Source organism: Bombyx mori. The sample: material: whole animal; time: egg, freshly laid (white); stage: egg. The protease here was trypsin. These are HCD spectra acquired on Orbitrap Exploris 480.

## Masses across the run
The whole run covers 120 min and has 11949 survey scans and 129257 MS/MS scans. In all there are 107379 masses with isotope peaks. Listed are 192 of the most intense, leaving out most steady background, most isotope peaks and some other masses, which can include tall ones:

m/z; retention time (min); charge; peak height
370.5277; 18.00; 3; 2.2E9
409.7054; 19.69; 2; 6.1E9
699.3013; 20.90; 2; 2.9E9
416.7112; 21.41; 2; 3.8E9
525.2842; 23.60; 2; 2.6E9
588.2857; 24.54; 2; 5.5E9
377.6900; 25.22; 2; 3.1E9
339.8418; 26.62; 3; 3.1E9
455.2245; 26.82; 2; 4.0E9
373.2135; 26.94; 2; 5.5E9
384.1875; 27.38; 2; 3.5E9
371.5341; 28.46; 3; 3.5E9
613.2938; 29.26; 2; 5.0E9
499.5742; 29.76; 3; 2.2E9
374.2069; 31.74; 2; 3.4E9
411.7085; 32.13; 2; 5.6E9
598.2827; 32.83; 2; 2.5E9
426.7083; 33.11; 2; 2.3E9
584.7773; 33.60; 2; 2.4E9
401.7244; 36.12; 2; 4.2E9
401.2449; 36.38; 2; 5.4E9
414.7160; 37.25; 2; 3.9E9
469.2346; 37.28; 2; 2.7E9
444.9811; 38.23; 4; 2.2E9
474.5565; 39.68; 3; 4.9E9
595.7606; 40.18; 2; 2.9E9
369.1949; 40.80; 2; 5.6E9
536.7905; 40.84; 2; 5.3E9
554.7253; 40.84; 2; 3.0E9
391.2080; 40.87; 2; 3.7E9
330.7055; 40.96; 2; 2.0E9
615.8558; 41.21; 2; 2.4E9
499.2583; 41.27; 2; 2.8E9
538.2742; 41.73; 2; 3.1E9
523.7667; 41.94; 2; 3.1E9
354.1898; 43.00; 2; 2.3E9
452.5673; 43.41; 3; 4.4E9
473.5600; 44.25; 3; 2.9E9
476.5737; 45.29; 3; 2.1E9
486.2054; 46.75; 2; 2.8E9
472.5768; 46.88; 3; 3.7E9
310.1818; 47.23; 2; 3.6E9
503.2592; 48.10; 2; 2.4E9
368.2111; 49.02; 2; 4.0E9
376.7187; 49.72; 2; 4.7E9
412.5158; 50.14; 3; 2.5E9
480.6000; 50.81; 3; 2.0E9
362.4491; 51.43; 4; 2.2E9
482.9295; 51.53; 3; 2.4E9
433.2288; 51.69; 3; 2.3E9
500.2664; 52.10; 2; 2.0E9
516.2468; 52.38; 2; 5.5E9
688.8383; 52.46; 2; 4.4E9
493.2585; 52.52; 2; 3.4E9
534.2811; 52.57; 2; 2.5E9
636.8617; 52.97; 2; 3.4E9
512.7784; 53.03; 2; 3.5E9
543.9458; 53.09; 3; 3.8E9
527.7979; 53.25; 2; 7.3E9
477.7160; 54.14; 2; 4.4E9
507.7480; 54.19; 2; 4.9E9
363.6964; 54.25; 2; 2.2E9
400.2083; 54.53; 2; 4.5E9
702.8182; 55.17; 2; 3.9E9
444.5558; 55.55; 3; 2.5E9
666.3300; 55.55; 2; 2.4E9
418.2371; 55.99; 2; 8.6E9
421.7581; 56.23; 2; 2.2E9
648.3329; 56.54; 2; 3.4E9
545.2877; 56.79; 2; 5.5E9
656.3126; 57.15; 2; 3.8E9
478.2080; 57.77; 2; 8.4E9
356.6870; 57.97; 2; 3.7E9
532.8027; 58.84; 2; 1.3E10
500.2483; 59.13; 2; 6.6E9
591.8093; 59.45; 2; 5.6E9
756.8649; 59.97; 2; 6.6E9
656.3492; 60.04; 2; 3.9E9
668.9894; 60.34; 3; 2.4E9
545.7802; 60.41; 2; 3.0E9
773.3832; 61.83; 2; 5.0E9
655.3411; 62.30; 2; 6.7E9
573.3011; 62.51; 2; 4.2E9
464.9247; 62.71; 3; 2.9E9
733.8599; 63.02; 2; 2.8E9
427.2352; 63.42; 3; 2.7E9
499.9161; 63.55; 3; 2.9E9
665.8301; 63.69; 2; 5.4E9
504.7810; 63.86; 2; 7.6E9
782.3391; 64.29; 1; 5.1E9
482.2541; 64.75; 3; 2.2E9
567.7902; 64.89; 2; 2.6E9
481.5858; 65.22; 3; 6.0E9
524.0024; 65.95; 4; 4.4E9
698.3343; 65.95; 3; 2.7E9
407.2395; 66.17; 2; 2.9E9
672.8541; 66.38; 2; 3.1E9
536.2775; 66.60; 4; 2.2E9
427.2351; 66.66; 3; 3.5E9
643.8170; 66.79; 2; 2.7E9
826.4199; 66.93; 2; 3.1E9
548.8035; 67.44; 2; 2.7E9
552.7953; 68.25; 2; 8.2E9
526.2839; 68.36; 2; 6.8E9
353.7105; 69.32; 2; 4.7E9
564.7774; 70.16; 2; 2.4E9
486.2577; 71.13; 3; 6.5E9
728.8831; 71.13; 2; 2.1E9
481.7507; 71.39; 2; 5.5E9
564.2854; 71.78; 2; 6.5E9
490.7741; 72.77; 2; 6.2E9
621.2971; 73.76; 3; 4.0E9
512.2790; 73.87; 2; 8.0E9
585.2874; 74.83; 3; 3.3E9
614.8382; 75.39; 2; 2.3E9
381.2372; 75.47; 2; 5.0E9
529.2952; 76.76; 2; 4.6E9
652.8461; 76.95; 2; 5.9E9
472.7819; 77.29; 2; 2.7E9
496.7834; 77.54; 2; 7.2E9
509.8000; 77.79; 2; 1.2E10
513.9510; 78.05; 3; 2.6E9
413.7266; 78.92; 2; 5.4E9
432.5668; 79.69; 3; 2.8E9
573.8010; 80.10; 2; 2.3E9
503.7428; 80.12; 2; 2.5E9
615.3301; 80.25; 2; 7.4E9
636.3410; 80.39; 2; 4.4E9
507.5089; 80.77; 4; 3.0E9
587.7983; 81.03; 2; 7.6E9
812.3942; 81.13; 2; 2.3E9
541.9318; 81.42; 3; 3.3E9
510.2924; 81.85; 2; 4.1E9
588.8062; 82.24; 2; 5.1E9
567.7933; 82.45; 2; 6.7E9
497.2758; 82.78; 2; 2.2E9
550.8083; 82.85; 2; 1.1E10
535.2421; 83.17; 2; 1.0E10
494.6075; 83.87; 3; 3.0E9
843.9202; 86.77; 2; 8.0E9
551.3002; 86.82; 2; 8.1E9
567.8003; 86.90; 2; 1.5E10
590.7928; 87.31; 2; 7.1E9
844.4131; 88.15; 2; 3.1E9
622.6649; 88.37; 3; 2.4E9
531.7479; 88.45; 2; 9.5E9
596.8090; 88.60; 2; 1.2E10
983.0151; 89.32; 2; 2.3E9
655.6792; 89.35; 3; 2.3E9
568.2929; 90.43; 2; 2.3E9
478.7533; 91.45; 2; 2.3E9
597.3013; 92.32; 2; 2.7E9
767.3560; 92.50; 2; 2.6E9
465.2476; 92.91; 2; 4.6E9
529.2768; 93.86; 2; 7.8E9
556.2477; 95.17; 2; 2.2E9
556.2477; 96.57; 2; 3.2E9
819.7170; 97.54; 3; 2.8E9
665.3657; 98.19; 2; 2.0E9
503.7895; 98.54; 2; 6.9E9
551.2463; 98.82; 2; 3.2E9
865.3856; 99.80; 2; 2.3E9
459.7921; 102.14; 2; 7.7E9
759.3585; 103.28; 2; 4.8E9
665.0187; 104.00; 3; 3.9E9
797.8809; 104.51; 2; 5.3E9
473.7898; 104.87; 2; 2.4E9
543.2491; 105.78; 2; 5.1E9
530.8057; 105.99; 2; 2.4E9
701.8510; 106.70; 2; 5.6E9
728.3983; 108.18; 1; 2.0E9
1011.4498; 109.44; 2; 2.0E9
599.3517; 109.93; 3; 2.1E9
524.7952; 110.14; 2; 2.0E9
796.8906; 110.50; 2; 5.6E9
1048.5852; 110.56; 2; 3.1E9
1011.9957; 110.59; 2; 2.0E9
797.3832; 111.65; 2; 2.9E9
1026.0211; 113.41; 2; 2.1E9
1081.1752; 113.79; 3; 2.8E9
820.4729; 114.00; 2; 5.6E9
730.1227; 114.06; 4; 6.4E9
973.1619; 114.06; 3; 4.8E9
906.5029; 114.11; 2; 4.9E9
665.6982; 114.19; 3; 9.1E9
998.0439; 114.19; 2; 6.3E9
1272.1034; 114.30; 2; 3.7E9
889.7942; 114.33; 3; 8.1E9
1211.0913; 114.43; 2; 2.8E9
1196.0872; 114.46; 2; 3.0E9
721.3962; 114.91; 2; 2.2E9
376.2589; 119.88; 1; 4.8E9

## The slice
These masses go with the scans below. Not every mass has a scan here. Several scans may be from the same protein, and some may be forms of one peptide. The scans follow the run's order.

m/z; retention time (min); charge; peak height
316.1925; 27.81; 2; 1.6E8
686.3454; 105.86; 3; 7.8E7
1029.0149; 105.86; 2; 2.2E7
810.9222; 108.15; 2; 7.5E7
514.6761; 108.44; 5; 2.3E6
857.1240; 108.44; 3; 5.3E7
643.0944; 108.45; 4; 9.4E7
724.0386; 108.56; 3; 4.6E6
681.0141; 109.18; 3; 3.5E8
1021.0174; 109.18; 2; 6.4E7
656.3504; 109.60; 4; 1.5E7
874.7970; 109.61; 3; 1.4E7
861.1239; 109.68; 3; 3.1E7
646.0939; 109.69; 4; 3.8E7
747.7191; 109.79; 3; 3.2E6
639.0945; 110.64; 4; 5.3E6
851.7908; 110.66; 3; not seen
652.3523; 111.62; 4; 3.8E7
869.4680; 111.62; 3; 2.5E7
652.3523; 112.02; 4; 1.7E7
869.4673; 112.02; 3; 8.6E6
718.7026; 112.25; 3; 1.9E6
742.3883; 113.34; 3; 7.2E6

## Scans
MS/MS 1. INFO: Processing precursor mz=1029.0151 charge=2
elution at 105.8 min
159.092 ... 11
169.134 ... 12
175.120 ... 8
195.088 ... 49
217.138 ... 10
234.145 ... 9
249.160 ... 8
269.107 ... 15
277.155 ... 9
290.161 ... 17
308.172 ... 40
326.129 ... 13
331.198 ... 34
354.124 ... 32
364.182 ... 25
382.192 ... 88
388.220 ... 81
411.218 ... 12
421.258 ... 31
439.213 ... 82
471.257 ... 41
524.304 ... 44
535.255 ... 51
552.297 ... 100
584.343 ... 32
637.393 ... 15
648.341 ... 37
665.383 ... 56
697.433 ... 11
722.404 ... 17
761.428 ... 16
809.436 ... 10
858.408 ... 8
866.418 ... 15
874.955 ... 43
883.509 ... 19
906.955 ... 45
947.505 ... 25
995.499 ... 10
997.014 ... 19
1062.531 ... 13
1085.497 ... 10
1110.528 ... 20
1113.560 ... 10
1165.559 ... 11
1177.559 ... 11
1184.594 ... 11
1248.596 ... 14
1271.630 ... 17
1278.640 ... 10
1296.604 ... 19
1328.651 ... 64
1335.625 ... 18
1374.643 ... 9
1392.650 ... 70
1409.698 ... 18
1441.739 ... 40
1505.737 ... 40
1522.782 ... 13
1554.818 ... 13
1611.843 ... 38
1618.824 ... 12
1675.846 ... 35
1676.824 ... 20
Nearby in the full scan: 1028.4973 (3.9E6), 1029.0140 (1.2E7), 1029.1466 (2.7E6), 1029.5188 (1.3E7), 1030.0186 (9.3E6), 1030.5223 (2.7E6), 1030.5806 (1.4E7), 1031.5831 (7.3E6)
Explained peaks: 234.145 [y2], 331.198 [y3], 388.220 [y4], 535.255 [y5], 648.341 [y6], 761.428 [y7], 947.505 [y8], 1062.531 [y9], 1177.559 [y10], 1248.596 [y11], 1335.625 [y12], 1392.650 [y13], 1505.737 [y14], 1618.824 [y15], 1675.846 [y16], 906.955 [y17++], 382.192 [b3], 439.213 [b4], 552.297 [b5], 665.383 [b6], 722.404 [b7], 809.436 [b8], 995.499 [b10], 1110.528 [b11], 1296.604 [b12], 1409.698 [b13], 1522.782 [b14], 471.257 [y5-CH4SO], 584.343 [y6-CH4SO], 883.509 [y8-CH4SO], 1113.560 [y10-CH4SO], 1184.594 [y11-CH4SO], 1271.630 [y12-CH4SO], 1328.651 [y13-CH4SO], 1374.643 [y13-H2O], 1441.739 [y14-CH4SO], 1554.818 [y15-CH4SO], 1611.843 [y16-CH4SO], 874.955 [y17-CH4SO++], 364.182 [b3-H2O], 217.138 [a2], 411.218 [a4], 524.304 [a5], 997.014 [precursor-CH4SO++], 195.088 [internal-HG], 269.107 [internal-MH], 308.172 [internal-HGL], 326.129 [internal-MHG], 421.258 [internal-HGLL], 159.092 [Imm-W]
Match: LMHGLLGSADDWLLM(+15.99)GPSK
ID confidence: high, 99%
From: Egg-specific protein (693022, Q17219)

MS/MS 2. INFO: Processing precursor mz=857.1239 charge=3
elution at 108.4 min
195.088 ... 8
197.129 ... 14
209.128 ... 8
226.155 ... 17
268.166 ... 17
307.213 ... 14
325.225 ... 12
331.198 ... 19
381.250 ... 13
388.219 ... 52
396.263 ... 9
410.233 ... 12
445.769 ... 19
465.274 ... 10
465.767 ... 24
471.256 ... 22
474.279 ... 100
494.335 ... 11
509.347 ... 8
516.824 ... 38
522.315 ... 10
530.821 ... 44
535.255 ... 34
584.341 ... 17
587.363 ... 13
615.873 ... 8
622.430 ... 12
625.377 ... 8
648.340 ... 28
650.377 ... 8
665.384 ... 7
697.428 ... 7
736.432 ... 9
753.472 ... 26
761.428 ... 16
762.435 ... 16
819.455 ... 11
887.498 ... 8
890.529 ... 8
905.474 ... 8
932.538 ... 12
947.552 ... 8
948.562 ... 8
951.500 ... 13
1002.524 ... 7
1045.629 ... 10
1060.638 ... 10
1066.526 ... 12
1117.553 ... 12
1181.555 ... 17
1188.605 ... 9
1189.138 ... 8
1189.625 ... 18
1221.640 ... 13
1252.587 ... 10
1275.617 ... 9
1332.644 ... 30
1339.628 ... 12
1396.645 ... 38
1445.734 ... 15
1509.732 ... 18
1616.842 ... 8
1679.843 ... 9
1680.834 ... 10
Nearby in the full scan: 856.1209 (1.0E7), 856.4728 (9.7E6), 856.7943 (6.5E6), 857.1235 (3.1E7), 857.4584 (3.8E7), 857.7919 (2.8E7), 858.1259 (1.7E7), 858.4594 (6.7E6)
Against scan 1, the neutral mass is about 512.33 Da heavier. Recurring here: that scan's y3, y4, y5, y6 and y7.
Explained peaks: 331.198 [y3], 388.219 [y4], 535.255 [y5], 648.340 [y6], 761.428 [y7], 951.500 [y8], 1066.526 [y9], 1181.555 [y10], 1252.587 [y11], 1339.628 [y12], 1396.645 [y13], 1509.732 [y14], 1679.843 [y16], 226.155 [b2], 325.225 [b3], 396.263 [b4], 509.347 [b5], 622.430 [b6], 753.472 [b7], 890.529 [b8], 445.769 [b8++], 947.552 [b9], 474.279 [b9++], 1060.638 [b10], 530.821 [b10++], 587.363 [b11++], 615.873 [b12++], 471.256 [y5-CH4SO], 584.341 [y6-CH4SO], 697.428 [y7-CH4SO], 887.498 [y8-CH4SO], 1002.524 [y9-CH4SO], 1117.553 [y10-CH4SO], 1275.617 [y12-CH4SO], 1332.644 [y13-CH4SO], 1445.734 [y14-CH4SO], 209.128 [b2-NH3], 307.213 [b3-H2O], 465.274 [b9-H2O++], 465.767 [b9-NH3++], 195.088 [internal-HG], 197.129 [internal-PV], 268.166 [internal-PVA], 381.250 [internal-PVAL], 494.335 [internal-PVALL], 625.377 [internal-PVALLM], 948.562 [b9 isotope], 1680.834 [y16 isotope]
Match: KPVALLMHGLLGSADDW(+3.99)LLM(+15.99)GPSK
ID confidence: fairly high, 90%
From: Egg-specific protein (693022, Q17219)

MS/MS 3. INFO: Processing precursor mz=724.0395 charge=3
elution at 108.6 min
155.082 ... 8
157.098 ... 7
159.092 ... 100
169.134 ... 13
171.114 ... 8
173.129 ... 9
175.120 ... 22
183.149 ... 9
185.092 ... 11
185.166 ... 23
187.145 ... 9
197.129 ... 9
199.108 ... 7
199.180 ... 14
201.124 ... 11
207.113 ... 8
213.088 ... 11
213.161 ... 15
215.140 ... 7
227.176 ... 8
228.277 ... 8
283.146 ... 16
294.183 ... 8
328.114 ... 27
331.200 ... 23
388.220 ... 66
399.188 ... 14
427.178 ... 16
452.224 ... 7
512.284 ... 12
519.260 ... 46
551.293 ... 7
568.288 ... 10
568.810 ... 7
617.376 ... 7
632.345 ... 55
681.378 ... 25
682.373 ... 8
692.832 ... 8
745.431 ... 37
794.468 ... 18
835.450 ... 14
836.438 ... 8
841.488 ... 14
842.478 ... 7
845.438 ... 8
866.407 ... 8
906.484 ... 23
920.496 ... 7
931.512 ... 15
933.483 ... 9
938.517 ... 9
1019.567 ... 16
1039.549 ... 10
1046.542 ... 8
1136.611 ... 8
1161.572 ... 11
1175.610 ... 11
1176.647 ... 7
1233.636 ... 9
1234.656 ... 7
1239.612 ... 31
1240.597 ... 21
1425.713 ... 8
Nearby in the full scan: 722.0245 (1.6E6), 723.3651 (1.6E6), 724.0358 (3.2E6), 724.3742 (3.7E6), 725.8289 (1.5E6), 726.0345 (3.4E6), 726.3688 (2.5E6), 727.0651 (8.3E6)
Explained peaks: 331.200 [y3], 388.220 [y4], 519.260 [y5], 632.345 [y6], 745.431 [y7], 931.512 [y8], 1046.542 [y9], 1161.572 [y10], 227.176 [b2], 568.288 [b5], 681.378 [b6], 794.468 [b7], 938.517 [b9], 1239.612 [b12], 157.098 [y3-H2O++], 617.376 [b6-CH4SO], 920.496 [b9-H2O], 1175.610 [b12-CH4SO], 199.180 [a2], 155.082 [internal-GP], 171.114 [internal-GL], 185.092 [internal-PS], 159.092 [Imm-W]
Match: LLM(+15.99)HGLLGSADDWLLMGPSK
ID confidence: fairly high, 85%
Also possible: LLMH(+15.99)GLLGSADDWLLMGPSK (very low, 15%)
From: Egg-specific protein (693022, Q17219)

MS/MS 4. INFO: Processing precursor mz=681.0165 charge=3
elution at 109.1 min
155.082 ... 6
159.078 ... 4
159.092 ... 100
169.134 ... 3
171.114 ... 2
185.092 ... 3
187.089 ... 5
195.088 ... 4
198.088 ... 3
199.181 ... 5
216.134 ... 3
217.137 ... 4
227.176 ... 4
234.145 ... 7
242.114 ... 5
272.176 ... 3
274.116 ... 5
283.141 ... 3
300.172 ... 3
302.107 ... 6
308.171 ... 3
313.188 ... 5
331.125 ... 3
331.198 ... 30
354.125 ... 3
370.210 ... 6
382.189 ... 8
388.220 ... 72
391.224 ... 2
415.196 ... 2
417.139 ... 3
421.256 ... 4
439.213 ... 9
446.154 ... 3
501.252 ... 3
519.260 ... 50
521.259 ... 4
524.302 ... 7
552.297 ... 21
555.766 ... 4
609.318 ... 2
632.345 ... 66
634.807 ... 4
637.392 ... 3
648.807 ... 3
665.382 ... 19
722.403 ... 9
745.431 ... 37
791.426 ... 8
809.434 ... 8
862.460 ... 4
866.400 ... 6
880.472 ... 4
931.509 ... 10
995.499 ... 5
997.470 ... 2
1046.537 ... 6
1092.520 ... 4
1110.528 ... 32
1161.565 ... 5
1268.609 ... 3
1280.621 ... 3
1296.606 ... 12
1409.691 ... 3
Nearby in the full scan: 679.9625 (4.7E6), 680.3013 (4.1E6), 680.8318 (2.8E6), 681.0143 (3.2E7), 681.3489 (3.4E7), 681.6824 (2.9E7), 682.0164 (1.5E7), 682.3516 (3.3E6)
Against scan 1, this peptide measures about 15.99 Da lighter. The peaks in common include that scan's b8, b10, b11, b12, b13, y2, y3 and y4. Shifted by that mass: that scan's y5 to 519.260, y6 to 632.345, y7 to 745.431, y8 to 931.509, y9 to 1046.537.
Explained peaks: 234.145 [y2], 331.198 [y3], 388.220 [y4], 519.260 [y5], 632.345 [y6], 745.431 [y7], 931.509 [y8], 1046.537 [y9], 1161.565 [y10], 382.189 [b3], 439.213 [b4], 552.297 [b5], 665.382 [b6], 722.403 [b7], 809.434 [b8], 880.472 [b9], 995.499 [b10], 1110.528 [b11], 555.766 [b11++], 1296.606 [b12], 648.807 [b12++], 1409.691 [b13], 216.134 [y2-H2O], 313.188 [y3-H2O], 370.210 [y4-H2O], 501.252 [y5-H2O], 791.426 [b8-H2O], 862.460 [b9-H2O], 1092.520 [b11-H2O], 217.137 [a2], 524.302 [a5], 1268.609 [a12], 155.082 [internal-GP], 159.078 [internal-SA], 171.114 [internal-GL], 185.092 [internal-PS], 195.088 [internal-HG], 199.181 [internal-LL-CO], 227.176 [internal-LL], 242.114 [internal-GPS], 272.176 [internal-WL-CO], 300.172 [internal-WL], 308.171 [internal-HGL], 331.125 [internal-GSAD], 415.196 [internal-DWL], 417.139 [internal-DDW], 421.256 [internal-HGLL], 159.092 [Imm-W]
Match: LMHGLLGSADDWLLMGPSK
ID confidence: high, 99%
From: Egg-specific protein (693022, Q17219)

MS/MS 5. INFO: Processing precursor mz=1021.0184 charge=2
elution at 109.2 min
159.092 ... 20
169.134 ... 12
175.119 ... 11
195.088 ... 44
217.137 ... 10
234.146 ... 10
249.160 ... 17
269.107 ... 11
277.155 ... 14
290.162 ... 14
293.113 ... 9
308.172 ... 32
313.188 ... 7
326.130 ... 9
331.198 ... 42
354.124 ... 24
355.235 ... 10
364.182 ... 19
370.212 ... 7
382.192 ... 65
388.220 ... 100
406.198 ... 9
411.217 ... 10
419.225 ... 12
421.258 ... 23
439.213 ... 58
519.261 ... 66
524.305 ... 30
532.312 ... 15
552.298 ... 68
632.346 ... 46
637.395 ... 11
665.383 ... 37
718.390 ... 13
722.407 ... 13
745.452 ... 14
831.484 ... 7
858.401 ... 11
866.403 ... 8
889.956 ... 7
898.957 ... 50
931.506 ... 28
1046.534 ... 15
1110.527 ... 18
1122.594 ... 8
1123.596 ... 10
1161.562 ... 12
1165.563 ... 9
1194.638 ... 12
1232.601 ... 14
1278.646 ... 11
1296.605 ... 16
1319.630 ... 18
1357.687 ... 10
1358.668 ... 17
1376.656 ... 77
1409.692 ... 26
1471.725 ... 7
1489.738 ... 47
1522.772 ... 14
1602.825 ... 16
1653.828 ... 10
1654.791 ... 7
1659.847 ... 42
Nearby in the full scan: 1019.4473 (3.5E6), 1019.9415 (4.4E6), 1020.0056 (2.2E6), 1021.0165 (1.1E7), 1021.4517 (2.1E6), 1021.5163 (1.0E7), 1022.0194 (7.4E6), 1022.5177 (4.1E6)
Same neutral mass as scan 4, in a different charge state and at about the same time. Shared peaks include that scan's y2, y3, y4, y5, y6, y8, y9 and y10.
Explained peaks: 234.146 [y2], 331.198 [y3], 388.220 [y4], 519.261 [y5], 632.346 [y6], 931.506 [y8], 1046.534 [y9], 1161.562 [y10], 1232.601 [y11], 1319.630 [y12], 1376.656 [y13], 1489.738 [y14], 1602.825 [y15], 1659.847 [y16], 898.957 [y17++], 382.192 [b3], 439.213 [b4], 552.298 [b5], 665.383 [b6], 722.407 [b7], 1110.527 [b11], 1296.605 [b12], 1409.692 [b13], 1522.772 [b14], 1653.828 [b15], 313.188 [y3-H2O], 370.212 [y4-H2O], 1471.725 [y14-H2O], 889.956 [y17-H2O++], 364.182 [b3-H2O], 217.137 [a2], 411.217 [a4], 524.305 [a5], 195.088 [internal-HG], 269.107 [internal-MH], 308.172 [internal-HGL], 326.130 [internal-MHG], 421.258 [internal-HGLL], 159.092 [Imm-W]
Match: LMHGLLGSADDWLLMGPSK
ID confidence: high, 99%
From: Egg-specific protein (693022, Q17219)

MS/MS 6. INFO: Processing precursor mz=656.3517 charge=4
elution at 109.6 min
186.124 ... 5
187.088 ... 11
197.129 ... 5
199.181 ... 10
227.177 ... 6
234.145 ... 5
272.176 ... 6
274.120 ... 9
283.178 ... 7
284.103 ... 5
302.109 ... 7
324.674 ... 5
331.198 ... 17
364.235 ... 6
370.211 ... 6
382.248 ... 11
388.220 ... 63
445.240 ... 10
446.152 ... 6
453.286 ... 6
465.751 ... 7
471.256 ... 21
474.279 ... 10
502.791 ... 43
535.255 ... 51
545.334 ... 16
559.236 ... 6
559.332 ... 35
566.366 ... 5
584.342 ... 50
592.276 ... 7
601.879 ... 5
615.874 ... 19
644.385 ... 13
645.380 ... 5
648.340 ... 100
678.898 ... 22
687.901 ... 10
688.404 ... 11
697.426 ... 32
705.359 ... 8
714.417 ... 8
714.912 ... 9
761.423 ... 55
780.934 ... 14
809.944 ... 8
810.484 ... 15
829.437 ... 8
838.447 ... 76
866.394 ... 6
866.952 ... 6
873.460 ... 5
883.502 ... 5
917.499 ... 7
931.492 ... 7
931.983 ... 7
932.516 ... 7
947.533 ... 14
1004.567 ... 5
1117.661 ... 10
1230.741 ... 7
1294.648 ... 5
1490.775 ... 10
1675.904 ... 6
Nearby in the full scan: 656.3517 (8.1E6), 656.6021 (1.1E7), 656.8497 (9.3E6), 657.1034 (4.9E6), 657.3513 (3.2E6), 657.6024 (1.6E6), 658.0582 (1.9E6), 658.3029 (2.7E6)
Relative to scan 2, this peptide measures about 53.03 Da heavier. Shared peaks include that scan's y3, y4, y5, y6 and y7.
Explained peaks: 234.145 [y2], 331.198 [y3], 388.220 [y4], 535.255 [y5], 648.340 [y6], 324.674 [y6++], 761.423 [y7], 283.178 [b2], 382.248 [b3], 453.286 [b4], 566.366 [b5], 810.484 [b7], 474.279 [b8++], 1004.567 [b9], 502.791 [b9++], 1117.661 [b10], 559.332 [b10++], 1230.741 [b11], 615.874 [b11++], 644.385 [b12++], 687.901 [b13++], 780.934 [b15++], 838.447 [b16++], 931.492 [b17++], 370.211 [y4-H2O], 471.256 [y5-CH4SO], 584.342 [y6-CH4SO], 697.426 [y7-CH4SO], 883.502 [y8-CH4SO], 364.235 [b3-H2O], 678.898 [b13-H2O++], 714.417 [b14-H2O++], 714.912 [b14-NH3++], 829.437 [b16-H2O++], 197.129 [internal-PV], 199.181 [internal-LL-CO], 227.177 [internal-LL], 688.404 [b13++ isotope]
Match: K(+57.02)PVALLMHGLLGSADDWLLM(+15.99)GPSK
ID confidence: fairly high, 85%
From: Egg-specific protein (693022, Q17219)

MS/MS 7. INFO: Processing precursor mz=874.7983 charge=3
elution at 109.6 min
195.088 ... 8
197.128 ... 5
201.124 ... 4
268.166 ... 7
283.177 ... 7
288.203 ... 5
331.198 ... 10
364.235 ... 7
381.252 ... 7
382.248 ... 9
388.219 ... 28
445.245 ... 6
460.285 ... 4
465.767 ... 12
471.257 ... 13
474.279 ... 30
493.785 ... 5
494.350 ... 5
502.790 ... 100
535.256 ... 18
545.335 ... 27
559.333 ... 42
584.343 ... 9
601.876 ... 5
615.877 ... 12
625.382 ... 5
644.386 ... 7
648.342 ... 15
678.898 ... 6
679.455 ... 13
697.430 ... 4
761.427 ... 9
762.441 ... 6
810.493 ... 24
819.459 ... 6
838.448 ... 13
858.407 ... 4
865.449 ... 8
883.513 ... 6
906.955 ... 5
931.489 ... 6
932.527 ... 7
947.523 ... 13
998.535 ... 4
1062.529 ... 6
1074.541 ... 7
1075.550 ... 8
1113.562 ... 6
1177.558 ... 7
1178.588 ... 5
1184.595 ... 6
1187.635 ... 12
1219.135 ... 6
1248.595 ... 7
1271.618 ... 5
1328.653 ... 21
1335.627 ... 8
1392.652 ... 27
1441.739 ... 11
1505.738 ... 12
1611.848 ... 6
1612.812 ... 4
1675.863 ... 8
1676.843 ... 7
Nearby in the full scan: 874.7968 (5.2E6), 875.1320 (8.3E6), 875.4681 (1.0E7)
Explained peaks: 331.198 [y3], 388.219 [y4], 535.256 [y5], 648.342 [y6], 761.427 [y7], 1062.529 [y9], 1177.558 [y10], 1248.595 [y11], 1335.627 [y12], 1392.652 [y13], 1505.738 [y14], 906.955 [y17++], 1219.135 [y23++], 283.177 [b2], 382.248 [b3], 679.455 [b6], 810.493 [b7], 474.279 [b8++], 502.790 [b9++], 559.333 [b10++], 615.877 [b11++], 644.386 [b12++], 838.448 [b16++], 931.489 [b17++], 471.257 [y5-CH4SO], 584.343 [y6-CH4SO], 697.430 [y7-CH4SO], 998.535 [y9-CH4SO], 1113.562 [y10-CH4SO], 1184.595 [y11-CH4SO], 1328.653 [y13-CH4SO], 1441.739 [y14-CH4SO], 1611.848 [y16-CH4SO], 364.235 [b3-H2O], 465.767 [b8-NH3++], 493.785 [b9-H2O++], 678.898 [b13-H2O++], 195.088 [internal-HG], 197.128 [internal-PV], 268.166 [internal-PVA], 381.252 [internal-PVAL]
Match: (+57.02)-KPVALLMHGLLGSADDWLLM(+15.99)GPSK
ID confidence: low, 50%
Also possible: K(+57.02)PVALLMHGLLGSADDWLLM(+15.99)GPSK (low, 40%)
From: Egg-specific protein (693022, Q17219)

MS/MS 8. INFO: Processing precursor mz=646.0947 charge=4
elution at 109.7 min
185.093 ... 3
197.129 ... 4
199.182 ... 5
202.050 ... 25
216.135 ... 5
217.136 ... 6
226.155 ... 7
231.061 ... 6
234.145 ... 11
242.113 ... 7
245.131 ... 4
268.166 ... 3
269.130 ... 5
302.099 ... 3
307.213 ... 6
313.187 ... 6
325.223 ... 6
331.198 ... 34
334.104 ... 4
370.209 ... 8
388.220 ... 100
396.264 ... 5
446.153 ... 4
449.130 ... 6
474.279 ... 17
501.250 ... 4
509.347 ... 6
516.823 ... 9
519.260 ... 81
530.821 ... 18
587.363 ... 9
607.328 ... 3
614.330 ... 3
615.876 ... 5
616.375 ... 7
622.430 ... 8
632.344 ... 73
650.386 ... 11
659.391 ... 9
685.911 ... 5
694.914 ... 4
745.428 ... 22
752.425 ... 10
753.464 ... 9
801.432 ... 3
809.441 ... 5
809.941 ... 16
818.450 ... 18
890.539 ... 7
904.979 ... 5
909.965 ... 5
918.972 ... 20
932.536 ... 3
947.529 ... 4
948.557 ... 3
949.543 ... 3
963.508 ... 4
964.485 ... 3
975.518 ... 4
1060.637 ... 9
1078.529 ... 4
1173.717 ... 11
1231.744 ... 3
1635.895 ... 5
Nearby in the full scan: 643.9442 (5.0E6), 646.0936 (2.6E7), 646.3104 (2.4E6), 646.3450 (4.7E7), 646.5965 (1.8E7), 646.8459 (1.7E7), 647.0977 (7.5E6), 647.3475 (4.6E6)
Against scan 6, the neutral mass is about 41.03 Da lighter. Recurring here: scan 6's y2, y3 and y4.
Explained peaks: 234.145 [y2], 331.198 [y3], 388.220 [y4], 519.260 [y5], 632.344 [y6], 745.428 [y7], 963.508 [y8], 1078.529 [y9], 226.155 [b2], 325.223 [b3], 396.264 [b4], 509.347 [b5], 622.430 [b6], 753.464 [b7], 890.539 [b8], 474.279 [b9++], 1060.637 [b10], 530.821 [b10++], 1173.717 [b11], 587.363 [b11++], 615.876 [b12++], 659.391 [b13++], 694.914 [b14++], 752.425 [b15++], 809.941 [b16++], 918.972 [b17++], 975.518 [b18++], 216.135 [y2-H2O], 313.187 [y3-H2O], 370.209 [y4-H2O], 501.250 [y5-H2O], 614.330 [y6-H2O], 307.213 [b3-H2O], 650.386 [b13-H2O++], 685.911 [b14-H2O++], 801.432 [b16-NH3++], 909.965 [b17-H2O++], 185.093 [internal-PS], 197.129 [internal-PV], 217.136 [internal-LM-CO], 231.061 [internal-DD], 242.113 [internal-GPS], 245.131 [internal-LM], 268.166 [internal-PVA], 302.099 [internal-ADD], 334.104 [internal-DW(+31.99)], 449.130 [internal-DDW(+31.99)], 616.375 [b12++ isotope]
Match: KPVALLMHGLLGSADDW(+31.99)LLMGPSK
ID confidence: fairly high, 90%
From: Egg-specific protein (693022, Q17219)

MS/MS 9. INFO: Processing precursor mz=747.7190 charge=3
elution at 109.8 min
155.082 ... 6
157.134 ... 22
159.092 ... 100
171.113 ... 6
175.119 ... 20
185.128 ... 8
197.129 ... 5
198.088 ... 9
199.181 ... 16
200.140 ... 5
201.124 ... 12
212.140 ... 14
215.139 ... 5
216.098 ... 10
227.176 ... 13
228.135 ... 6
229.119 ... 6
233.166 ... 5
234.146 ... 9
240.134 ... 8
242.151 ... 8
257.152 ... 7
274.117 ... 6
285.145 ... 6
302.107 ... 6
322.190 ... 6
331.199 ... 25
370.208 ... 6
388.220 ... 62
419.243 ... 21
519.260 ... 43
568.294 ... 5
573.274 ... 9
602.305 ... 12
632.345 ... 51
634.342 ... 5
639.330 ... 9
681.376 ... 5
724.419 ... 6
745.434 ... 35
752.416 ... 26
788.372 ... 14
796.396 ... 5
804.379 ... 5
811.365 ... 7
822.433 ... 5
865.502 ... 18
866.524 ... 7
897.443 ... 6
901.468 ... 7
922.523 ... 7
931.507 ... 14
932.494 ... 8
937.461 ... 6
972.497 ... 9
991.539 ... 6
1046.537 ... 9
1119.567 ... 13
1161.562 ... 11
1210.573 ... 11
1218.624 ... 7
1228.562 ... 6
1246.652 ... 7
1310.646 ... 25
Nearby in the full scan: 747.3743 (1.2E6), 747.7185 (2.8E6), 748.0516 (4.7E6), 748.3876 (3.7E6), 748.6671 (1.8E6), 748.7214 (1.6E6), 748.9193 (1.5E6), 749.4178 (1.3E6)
Compared with scan 3, this peptide measures about 71.04 Da heavier. Recurring here: scan 3's y3, y4, y5, y6, y7, y8, y9 and y10. Moved by the same mass: that scan's b5 to 639.330 (b6 here), b6 to 752.416 (b7 here), b7 to 865.502 (b8 here), b12 to 1310.646 (b13 here).
Explained peaks: 234.146 [y2], 331.199 [y3], 388.220 [y4], 519.260 [y5], 632.345 [y6], 745.434 [y7], 931.507 [y8], 1046.537 [y9], 1161.562 [y10], 185.128 [b2], 639.330 [b6], 752.416 [b7], 865.502 [b8], 922.523 [b9], 1310.646 [b13], 370.208 [y4-H2O], 991.539 [b10-H2O], 1246.652 [b13-CH4SO], 796.396 [b15-H2O++], 157.134 [a2], 724.419 [a7], 155.082 [internal-GP], 171.113 [internal-GL], 198.088 [internal-GSA-H2O], 199.181 [internal-LL-CO], 216.098 [internal-GSA], 227.176 [internal-LL], 159.092 [Imm-W]
Match: ALLM(+15.99)HGLLGSADDWLLMGPSK
ID confidence: fairly high, 85%
Also possible: ALLMH(+15.99)GLLGSADDWLLMGPSK (very low, 10%)
From: Egg-specific protein (693022, Q17219)

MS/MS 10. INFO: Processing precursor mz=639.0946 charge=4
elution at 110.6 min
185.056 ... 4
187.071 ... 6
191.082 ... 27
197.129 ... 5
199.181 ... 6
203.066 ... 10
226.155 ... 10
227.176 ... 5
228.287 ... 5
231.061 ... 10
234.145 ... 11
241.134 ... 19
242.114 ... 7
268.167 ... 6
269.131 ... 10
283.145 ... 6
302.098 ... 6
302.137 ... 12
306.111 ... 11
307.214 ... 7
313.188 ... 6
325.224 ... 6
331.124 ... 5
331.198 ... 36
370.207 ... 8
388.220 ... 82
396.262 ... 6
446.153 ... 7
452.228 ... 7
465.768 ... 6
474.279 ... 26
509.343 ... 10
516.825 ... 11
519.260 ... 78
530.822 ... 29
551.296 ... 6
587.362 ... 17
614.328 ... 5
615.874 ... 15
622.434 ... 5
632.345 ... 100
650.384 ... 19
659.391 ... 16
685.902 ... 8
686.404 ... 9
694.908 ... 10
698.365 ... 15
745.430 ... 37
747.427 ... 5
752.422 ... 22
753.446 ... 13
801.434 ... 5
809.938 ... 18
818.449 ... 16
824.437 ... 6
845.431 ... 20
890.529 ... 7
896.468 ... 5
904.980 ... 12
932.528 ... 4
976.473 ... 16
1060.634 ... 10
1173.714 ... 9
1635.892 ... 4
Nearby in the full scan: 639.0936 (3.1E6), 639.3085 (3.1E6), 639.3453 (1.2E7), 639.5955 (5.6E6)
Relative to scan 2, the neutral mass is about 16.00 Da lighter. Recurring here: scan 2's b8, b9++, b10, b10++, b11++, b12++, y3 and y4. Moved by the same mass: scan 2's y5 to 519.260, y6 to 632.345, y7 to 745.430.
Explained peaks: 234.145 [y2], 331.198 [y3], 388.220 [y4], 519.260 [y5], 632.345 [y6], 745.430 [y7], 226.155 [b2], 325.224 [b3], 396.262 [b4], 509.343 [b5], 622.434 [b6], 890.529 [b8], 474.279 [b9++], 1060.634 [b10], 530.822 [b10++], 1173.714 [b11], 587.362 [b11++], 615.874 [b12++], 659.391 [b13++], 694.908 [b14++], 752.422 [b15++], 809.938 [b16++], 904.980 [b17++], 313.188 [y3-H2O], 370.207 [y4-H2O], 614.328 [y6-H2O], 307.214 [b3-H2O], 465.768 [b9-NH3++], 650.384 [b13-H2O++], 685.902 [b14-H2O++], 896.468 [b17-NH3++], 187.071 [internal-AD], 197.129 [internal-PV], 199.181 [internal-LL-CO], 203.066 [internal-DD-CO], 227.176 [internal-LL], 231.061 [internal-DD], 242.114 [internal-GPS], 268.167 [internal-PVA], 302.098 [internal-ADD], 306.111 [internal-DW(+3.99)], 331.124 [internal-GSAD], 686.404 [b14-H2O++ isotope]
Match: KPVALLMHGLLGSADDW(+3.99)LLMGPSK
ID confidence: fairly high, 90%
From: Egg-specific protein (693022, Q17219)

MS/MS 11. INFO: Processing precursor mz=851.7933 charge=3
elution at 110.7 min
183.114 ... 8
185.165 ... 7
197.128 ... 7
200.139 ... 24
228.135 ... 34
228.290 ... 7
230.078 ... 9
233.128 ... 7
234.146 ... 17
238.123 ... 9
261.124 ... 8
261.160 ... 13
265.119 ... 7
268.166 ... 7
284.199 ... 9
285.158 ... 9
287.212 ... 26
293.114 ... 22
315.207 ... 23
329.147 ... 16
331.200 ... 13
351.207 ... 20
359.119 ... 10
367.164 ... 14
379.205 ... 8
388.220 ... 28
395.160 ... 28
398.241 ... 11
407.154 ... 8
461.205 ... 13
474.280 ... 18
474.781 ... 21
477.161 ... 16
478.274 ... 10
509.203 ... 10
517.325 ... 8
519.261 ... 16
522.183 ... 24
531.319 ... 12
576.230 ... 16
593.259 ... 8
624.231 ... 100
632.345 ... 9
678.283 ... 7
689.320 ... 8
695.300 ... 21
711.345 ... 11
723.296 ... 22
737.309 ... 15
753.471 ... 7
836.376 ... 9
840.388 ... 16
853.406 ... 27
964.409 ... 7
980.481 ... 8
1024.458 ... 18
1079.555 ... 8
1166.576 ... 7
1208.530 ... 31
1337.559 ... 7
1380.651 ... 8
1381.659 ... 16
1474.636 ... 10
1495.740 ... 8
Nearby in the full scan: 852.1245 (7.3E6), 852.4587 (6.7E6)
Explained peaks: 234.146 [y2], 331.200 [y3], 388.220 [y4], 519.261 [y5], 632.345 [y6], 1380.651 [y13], 1079.555 [y20++], 753.471 [b7], 474.280 [b9++], 474.781 [b9++ isotope]
Match: KPVALLMHGLLGSADDW(+3.99)LLMGPSK
ID confidence: very low, 35%
From: Egg-specific protein (693022, Q17219), if the peptide is right

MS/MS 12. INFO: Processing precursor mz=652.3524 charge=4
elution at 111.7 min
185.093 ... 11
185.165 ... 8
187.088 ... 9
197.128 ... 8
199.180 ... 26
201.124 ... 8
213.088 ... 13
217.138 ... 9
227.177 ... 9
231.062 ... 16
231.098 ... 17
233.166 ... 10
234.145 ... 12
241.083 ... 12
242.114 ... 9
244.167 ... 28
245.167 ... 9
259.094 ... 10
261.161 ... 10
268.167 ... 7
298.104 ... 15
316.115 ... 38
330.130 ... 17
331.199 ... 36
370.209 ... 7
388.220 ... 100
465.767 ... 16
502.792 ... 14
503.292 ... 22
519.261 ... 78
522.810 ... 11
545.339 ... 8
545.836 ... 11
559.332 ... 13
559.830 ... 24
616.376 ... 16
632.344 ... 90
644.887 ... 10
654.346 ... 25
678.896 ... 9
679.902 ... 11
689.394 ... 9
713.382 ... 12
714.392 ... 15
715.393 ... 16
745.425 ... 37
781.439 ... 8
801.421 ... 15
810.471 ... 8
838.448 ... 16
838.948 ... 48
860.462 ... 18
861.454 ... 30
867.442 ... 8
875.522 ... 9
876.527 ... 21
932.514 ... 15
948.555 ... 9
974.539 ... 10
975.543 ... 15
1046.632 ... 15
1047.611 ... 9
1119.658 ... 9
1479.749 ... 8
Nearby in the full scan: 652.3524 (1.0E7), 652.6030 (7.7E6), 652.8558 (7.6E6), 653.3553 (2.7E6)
Explained peaks: 234.145 [y2], 331.199 [y3], 388.220 [y4], 519.261 [y5], 632.344 [y6], 745.425 [y7], 502.792 [b9++], 559.332 [b10++], 838.448 [b16++], 370.209 [y4-H2O], 465.767 [b8-NH3++], 678.896 [b13-H2O++], 242.114 [internal-GPS], 268.167 [internal-PVA]
Match: K(+57.02)PVALLMHGLLGSADDWLLMGPSK
ID confidence: very low, 15%
Also possible: KPVALLMH(+57.02)GLLGSADDWLLMGPSK (very low, 15%); KPVALLM(+57.02)HGLLGSADDWLLMGPSK (very low, 5%)
From: Egg-specific protein (693022, Q17219), if the peptide is right

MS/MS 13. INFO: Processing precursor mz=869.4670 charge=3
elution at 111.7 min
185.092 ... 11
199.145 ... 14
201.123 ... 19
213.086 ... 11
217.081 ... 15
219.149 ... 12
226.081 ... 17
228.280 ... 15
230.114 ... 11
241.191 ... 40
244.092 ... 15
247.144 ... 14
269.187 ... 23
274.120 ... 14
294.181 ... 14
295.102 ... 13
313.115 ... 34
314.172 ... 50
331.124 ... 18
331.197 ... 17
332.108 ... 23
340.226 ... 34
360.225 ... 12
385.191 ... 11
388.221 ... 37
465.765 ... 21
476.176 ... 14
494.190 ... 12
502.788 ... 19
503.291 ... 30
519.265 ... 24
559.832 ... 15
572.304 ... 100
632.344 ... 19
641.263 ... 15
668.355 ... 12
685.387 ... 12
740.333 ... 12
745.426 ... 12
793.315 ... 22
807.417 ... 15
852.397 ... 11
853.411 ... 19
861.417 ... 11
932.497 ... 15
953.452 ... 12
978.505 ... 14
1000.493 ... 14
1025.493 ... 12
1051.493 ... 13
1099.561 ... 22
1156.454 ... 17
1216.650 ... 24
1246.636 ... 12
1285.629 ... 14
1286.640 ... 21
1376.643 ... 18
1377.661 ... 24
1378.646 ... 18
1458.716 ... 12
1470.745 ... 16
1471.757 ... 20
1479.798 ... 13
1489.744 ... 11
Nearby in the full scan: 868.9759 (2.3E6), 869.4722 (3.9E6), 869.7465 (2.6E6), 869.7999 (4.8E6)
Explained peaks: 331.197 [y3], 388.221 [y4], 519.265 [y5], 632.344 [y6], 745.426 [y7], 1376.643 [y13], 1489.744 [y14], 340.226 [b6++], 502.788 [b9++], 314.172 [y3-NH3], 465.765 [b8-NH3++], 331.124 [internal-GSAD]
Match: K(+57.02)PVALLMHGLLGSADDWLLMGPSK
ID confidence: very low, 15%
Also possible: KPVALLMH(+57.02)GLLGSADDWLLMGPSK (very low, 15%)
From: Egg-specific protein (693022, Q17219), if the peptide is right

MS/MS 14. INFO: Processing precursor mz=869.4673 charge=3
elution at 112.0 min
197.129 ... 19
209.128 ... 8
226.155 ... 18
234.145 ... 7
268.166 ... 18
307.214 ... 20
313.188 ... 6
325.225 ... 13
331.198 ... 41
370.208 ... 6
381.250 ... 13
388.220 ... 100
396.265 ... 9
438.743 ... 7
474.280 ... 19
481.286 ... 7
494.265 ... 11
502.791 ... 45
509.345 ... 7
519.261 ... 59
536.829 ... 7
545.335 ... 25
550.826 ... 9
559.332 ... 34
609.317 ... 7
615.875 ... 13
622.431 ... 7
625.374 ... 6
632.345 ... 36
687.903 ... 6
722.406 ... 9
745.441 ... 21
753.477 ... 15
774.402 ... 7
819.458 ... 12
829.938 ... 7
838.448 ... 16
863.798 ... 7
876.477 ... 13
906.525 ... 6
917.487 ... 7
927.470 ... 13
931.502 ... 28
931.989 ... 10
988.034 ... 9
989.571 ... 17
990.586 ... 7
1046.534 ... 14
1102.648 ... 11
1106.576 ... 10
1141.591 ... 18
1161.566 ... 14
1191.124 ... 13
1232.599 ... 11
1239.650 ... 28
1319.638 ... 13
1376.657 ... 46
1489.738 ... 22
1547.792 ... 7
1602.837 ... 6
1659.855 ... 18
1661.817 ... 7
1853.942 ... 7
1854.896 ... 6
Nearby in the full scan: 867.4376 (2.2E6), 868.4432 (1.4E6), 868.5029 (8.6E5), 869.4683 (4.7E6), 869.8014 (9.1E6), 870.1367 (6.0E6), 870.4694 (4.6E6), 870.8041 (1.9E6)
Relative to scan 6, this peptide measures about 16.00 Da lighter. Recurring here: scan 6's b9++, b10++, b11++, b13++, b16++, y2, y3 and y4. Moved by the same mass: scan 6's y5 to 519.261, y6 to 632.345.
Explained peaks: 234.145 [y2], 331.198 [y3], 388.220 [y4], 519.261 [y5], 632.345 [y6], 931.502 [y8], 1046.534 [y9], 1161.566 [y10], 1232.599 [y11], 1319.638 [y12], 1376.657 [y13], 1489.738 [y14], 1602.837 [y15], 1659.855 [y16], 1853.942 [y17], 927.470 [y17++], 1141.591 [y21++], 1191.124 [y22++], 1239.650 [y23++], 226.155 [b2], 325.225 [b3], 396.265 [b4], 509.345 [b5], 622.431 [b6], 753.477 [b7], 474.280 [b8++], 502.791 [b9++], 559.332 [b10++], 615.875 [b11++], 687.903 [b13++], 838.448 [b16++], 988.034 [b18++], 313.188 [y3-H2O], 370.208 [y4-H2O], 209.128 [b2-NH3], 307.214 [b3-H2O], 550.826 [b10-NH3++], 829.938 [b16-NH3++], 863.798 [precursor-NH3+++], 197.129 [internal-PV], 268.166 [internal-PVA], 381.250 [internal-PVAL], 625.374 [internal-PVALLM]
Match: KPVALLMH(+57.02)GLLGSADDWLLMGPSK
ID confidence: fairly high, 90%
From: Egg-specific protein (693022, Q17219)

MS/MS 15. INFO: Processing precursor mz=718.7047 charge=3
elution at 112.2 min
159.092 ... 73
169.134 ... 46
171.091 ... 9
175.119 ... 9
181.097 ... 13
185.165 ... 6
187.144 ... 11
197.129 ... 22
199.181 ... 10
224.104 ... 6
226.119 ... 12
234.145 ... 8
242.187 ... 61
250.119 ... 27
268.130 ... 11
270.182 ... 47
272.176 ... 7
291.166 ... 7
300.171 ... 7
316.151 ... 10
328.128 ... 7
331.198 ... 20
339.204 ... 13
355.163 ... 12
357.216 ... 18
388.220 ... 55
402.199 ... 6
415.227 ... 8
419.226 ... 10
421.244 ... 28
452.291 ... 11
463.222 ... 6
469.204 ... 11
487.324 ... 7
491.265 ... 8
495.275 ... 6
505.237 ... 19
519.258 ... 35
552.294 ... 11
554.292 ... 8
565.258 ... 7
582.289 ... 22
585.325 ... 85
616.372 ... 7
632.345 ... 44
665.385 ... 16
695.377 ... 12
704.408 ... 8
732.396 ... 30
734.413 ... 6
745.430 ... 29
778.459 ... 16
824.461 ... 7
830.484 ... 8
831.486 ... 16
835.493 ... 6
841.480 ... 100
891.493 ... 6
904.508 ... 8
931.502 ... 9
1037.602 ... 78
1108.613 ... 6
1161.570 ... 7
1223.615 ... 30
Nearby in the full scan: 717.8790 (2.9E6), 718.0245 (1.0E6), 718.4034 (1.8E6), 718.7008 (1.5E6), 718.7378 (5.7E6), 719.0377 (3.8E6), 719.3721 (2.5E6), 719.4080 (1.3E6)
Against scan 3, the neutral mass is about 16.00 Da lighter. The peaks in common include scan 3's y3, y4, y5, y6, y7, y8 and y10. Shifted by that mass: that scan's b5 to 552.294, b6 to 665.385, b7 to 778.459, b12 to 1223.615.
Explained peaks: 234.145 [y2], 331.198 [y3], 388.220 [y4], 519.258 [y5], 632.345 [y6], 745.430 [y7], 931.502 [y8], 1161.570 [y10], 495.275 [b4], 552.294 [b5], 665.385 [b6], 778.459 [b7], 835.493 [b8], 1223.615 [b12], 904.508 [b9-H2O], 199.181 [a2], 159.092 [Imm-W]
Match: LLMHGLLGSADDWLLMGPSK
ID confidence: high, 99%
From: Egg-specific protein (693022, Q17219)

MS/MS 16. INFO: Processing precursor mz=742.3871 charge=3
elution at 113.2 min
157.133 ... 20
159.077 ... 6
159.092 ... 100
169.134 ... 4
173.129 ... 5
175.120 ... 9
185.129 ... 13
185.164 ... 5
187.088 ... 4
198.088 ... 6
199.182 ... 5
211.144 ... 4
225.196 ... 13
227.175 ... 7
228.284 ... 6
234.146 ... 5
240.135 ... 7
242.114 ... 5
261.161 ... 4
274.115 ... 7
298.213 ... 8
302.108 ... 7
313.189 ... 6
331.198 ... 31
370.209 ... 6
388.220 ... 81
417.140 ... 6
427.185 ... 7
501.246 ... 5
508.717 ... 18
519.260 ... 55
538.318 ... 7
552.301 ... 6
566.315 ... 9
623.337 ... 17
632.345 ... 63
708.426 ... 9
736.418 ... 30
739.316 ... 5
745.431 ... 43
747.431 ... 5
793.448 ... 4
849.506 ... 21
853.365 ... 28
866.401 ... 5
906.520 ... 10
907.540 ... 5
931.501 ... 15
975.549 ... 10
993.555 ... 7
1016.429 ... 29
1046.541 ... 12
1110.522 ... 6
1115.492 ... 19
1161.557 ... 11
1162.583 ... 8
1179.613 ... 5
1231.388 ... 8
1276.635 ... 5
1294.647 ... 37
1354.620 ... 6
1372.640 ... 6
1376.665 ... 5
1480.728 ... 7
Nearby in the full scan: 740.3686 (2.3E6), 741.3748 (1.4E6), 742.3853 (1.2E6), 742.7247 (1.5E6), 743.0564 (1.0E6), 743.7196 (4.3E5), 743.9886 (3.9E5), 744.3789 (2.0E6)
Against scan 9, the neutral mass is about 16.00 Da lighter. The peaks in common include scan 9's y3, y4, y5, y6, y7, y8, y9 and y10. Moved by the same mass: scan 9's b6 to 623.337, b7 to 736.418, b8 to 849.506, b9 to 906.520, b13 to 1294.647.
Explained peaks: 234.146 [y2], 331.198 [y3], 388.220 [y4], 519.260 [y5], 632.345 [y6], 745.431 [y7], 931.501 [y8], 1046.541 [y9], 1161.557 [y10], 1376.665 [y13], 185.129 [b2], 298.213 [b3], 566.315 [b5], 623.337 [b6], 736.418 [b7], 849.506 [b8], 906.520 [b9], 993.555 [b10], 1179.613 [b12], 1294.647 [b13], 1480.728 [b14], 313.189 [y3-H2O], 370.209 [y4-H2O], 501.246 [y5-H2O], 975.549 [b10-H2O], 1276.635 [b13-H2O], 157.133 [a2], 538.318 [a5], 708.426 [a7], 159.077 [internal-SA], 199.182 [internal-LL-CO], 227.175 [internal-LL], 242.114 [internal-GPS], 417.140 [internal-DDW], 159.092 [Imm-W]
Match: ALLMHGLLGSADDWLLMGPSK
ID confidence: high, 99%
From: Egg-specific protein (693022, Q17219)

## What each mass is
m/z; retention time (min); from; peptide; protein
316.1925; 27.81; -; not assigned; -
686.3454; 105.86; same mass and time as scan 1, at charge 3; LMHGLLGSADDWLLM(+15.99)GPSK; Egg-specific protein (Q17219)
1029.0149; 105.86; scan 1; LMHGLLGSADDWLLM(+15.99)GPSK; Egg-specific protein (Q17219)
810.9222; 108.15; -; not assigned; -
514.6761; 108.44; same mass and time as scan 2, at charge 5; KPVALLMHGLLGSADDW(+3.99)LLM(+15.99)GPSK; Egg-specific protein (Q17219)
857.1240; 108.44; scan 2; KPVALLMHGLLGSADDW(+3.99)LLM(+15.99)GPSK; Egg-specific protein (Q17219)
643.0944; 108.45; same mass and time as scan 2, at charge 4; KPVALLMHGLLGSADDW(+3.99)LLM(+15.99)GPSK; Egg-specific protein (Q17219)
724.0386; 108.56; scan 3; LLM(+15.99)HGLLGSADDWLLMGPSK (site uncertain); Egg-specific protein (Q17219)
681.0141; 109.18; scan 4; LMHGLLGSADDWLLMGPSK; Egg-specific protein (Q17219)
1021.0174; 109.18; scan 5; LMHGLLGSADDWLLMGPSK; Egg-specific protein (Q17219)
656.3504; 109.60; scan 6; K(+57.02)PVALLMHGLLGSADDWLLM(+15.99)GPSK; Egg-specific protein (Q17219)
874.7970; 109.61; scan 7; (+57.02)-KPVALLMHGLLGSADDWLLM(+15.99)GPSK (site uncertain); Egg-specific protein (Q17219)
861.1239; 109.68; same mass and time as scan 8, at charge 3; KPVALLMHGLLGSADDW(+31.99)LLMGPSK; Egg-specific protein (Q17219)
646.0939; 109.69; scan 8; KPVALLMHGLLGSADDW(+31.99)LLMGPSK; Egg-specific protein (Q17219)
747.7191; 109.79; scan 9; ALLM(+15.99)HGLLGSADDWLLMGPSK (site uncertain); Egg-specific protein (Q17219)
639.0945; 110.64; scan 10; KPVALLMHGLLGSADDW(+3.99)LLMGPSK; Egg-specific protein (Q17219)
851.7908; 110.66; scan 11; KPVALLMHGLLGSADDW(+3.99)LLMGPSK (only a guess); Egg-specific protein (Q17219), if the peptide is right
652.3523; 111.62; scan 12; K(+57.02)PVALLMHGLLGSADDWLLMGPSK (only a guess); Egg-specific protein (Q17219), if the peptide is right
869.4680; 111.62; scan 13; K(+57.02)PVALLMHGLLGSADDWLLMGPSK (only a guess); Egg-specific protein (Q17219), if the peptide is right
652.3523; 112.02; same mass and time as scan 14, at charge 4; KPVALLMH(+57.02)GLLGSADDWLLMGPSK; Egg-specific protein (Q17219)
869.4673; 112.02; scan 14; KPVALLMH(+57.02)GLLGSADDWLLMGPSK; Egg-specific protein (Q17219)
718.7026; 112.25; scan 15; LLMHGLLGSADDWLLMGPSK; Egg-specific protein (Q17219)
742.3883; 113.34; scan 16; ALLMHGLLGSADDWLLMGPSK; Egg-specific protein (Q17219)

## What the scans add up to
- Scans 1, 2, 3, 4, 5, 6, 7, 8, 9, 10, 14, 15 and 16: 4 peptides of Egg-specific protein (693022, Q17219). These scans cover residues 233-256 of its 559 residues. Scans 11, 12 and 13 may belong here too.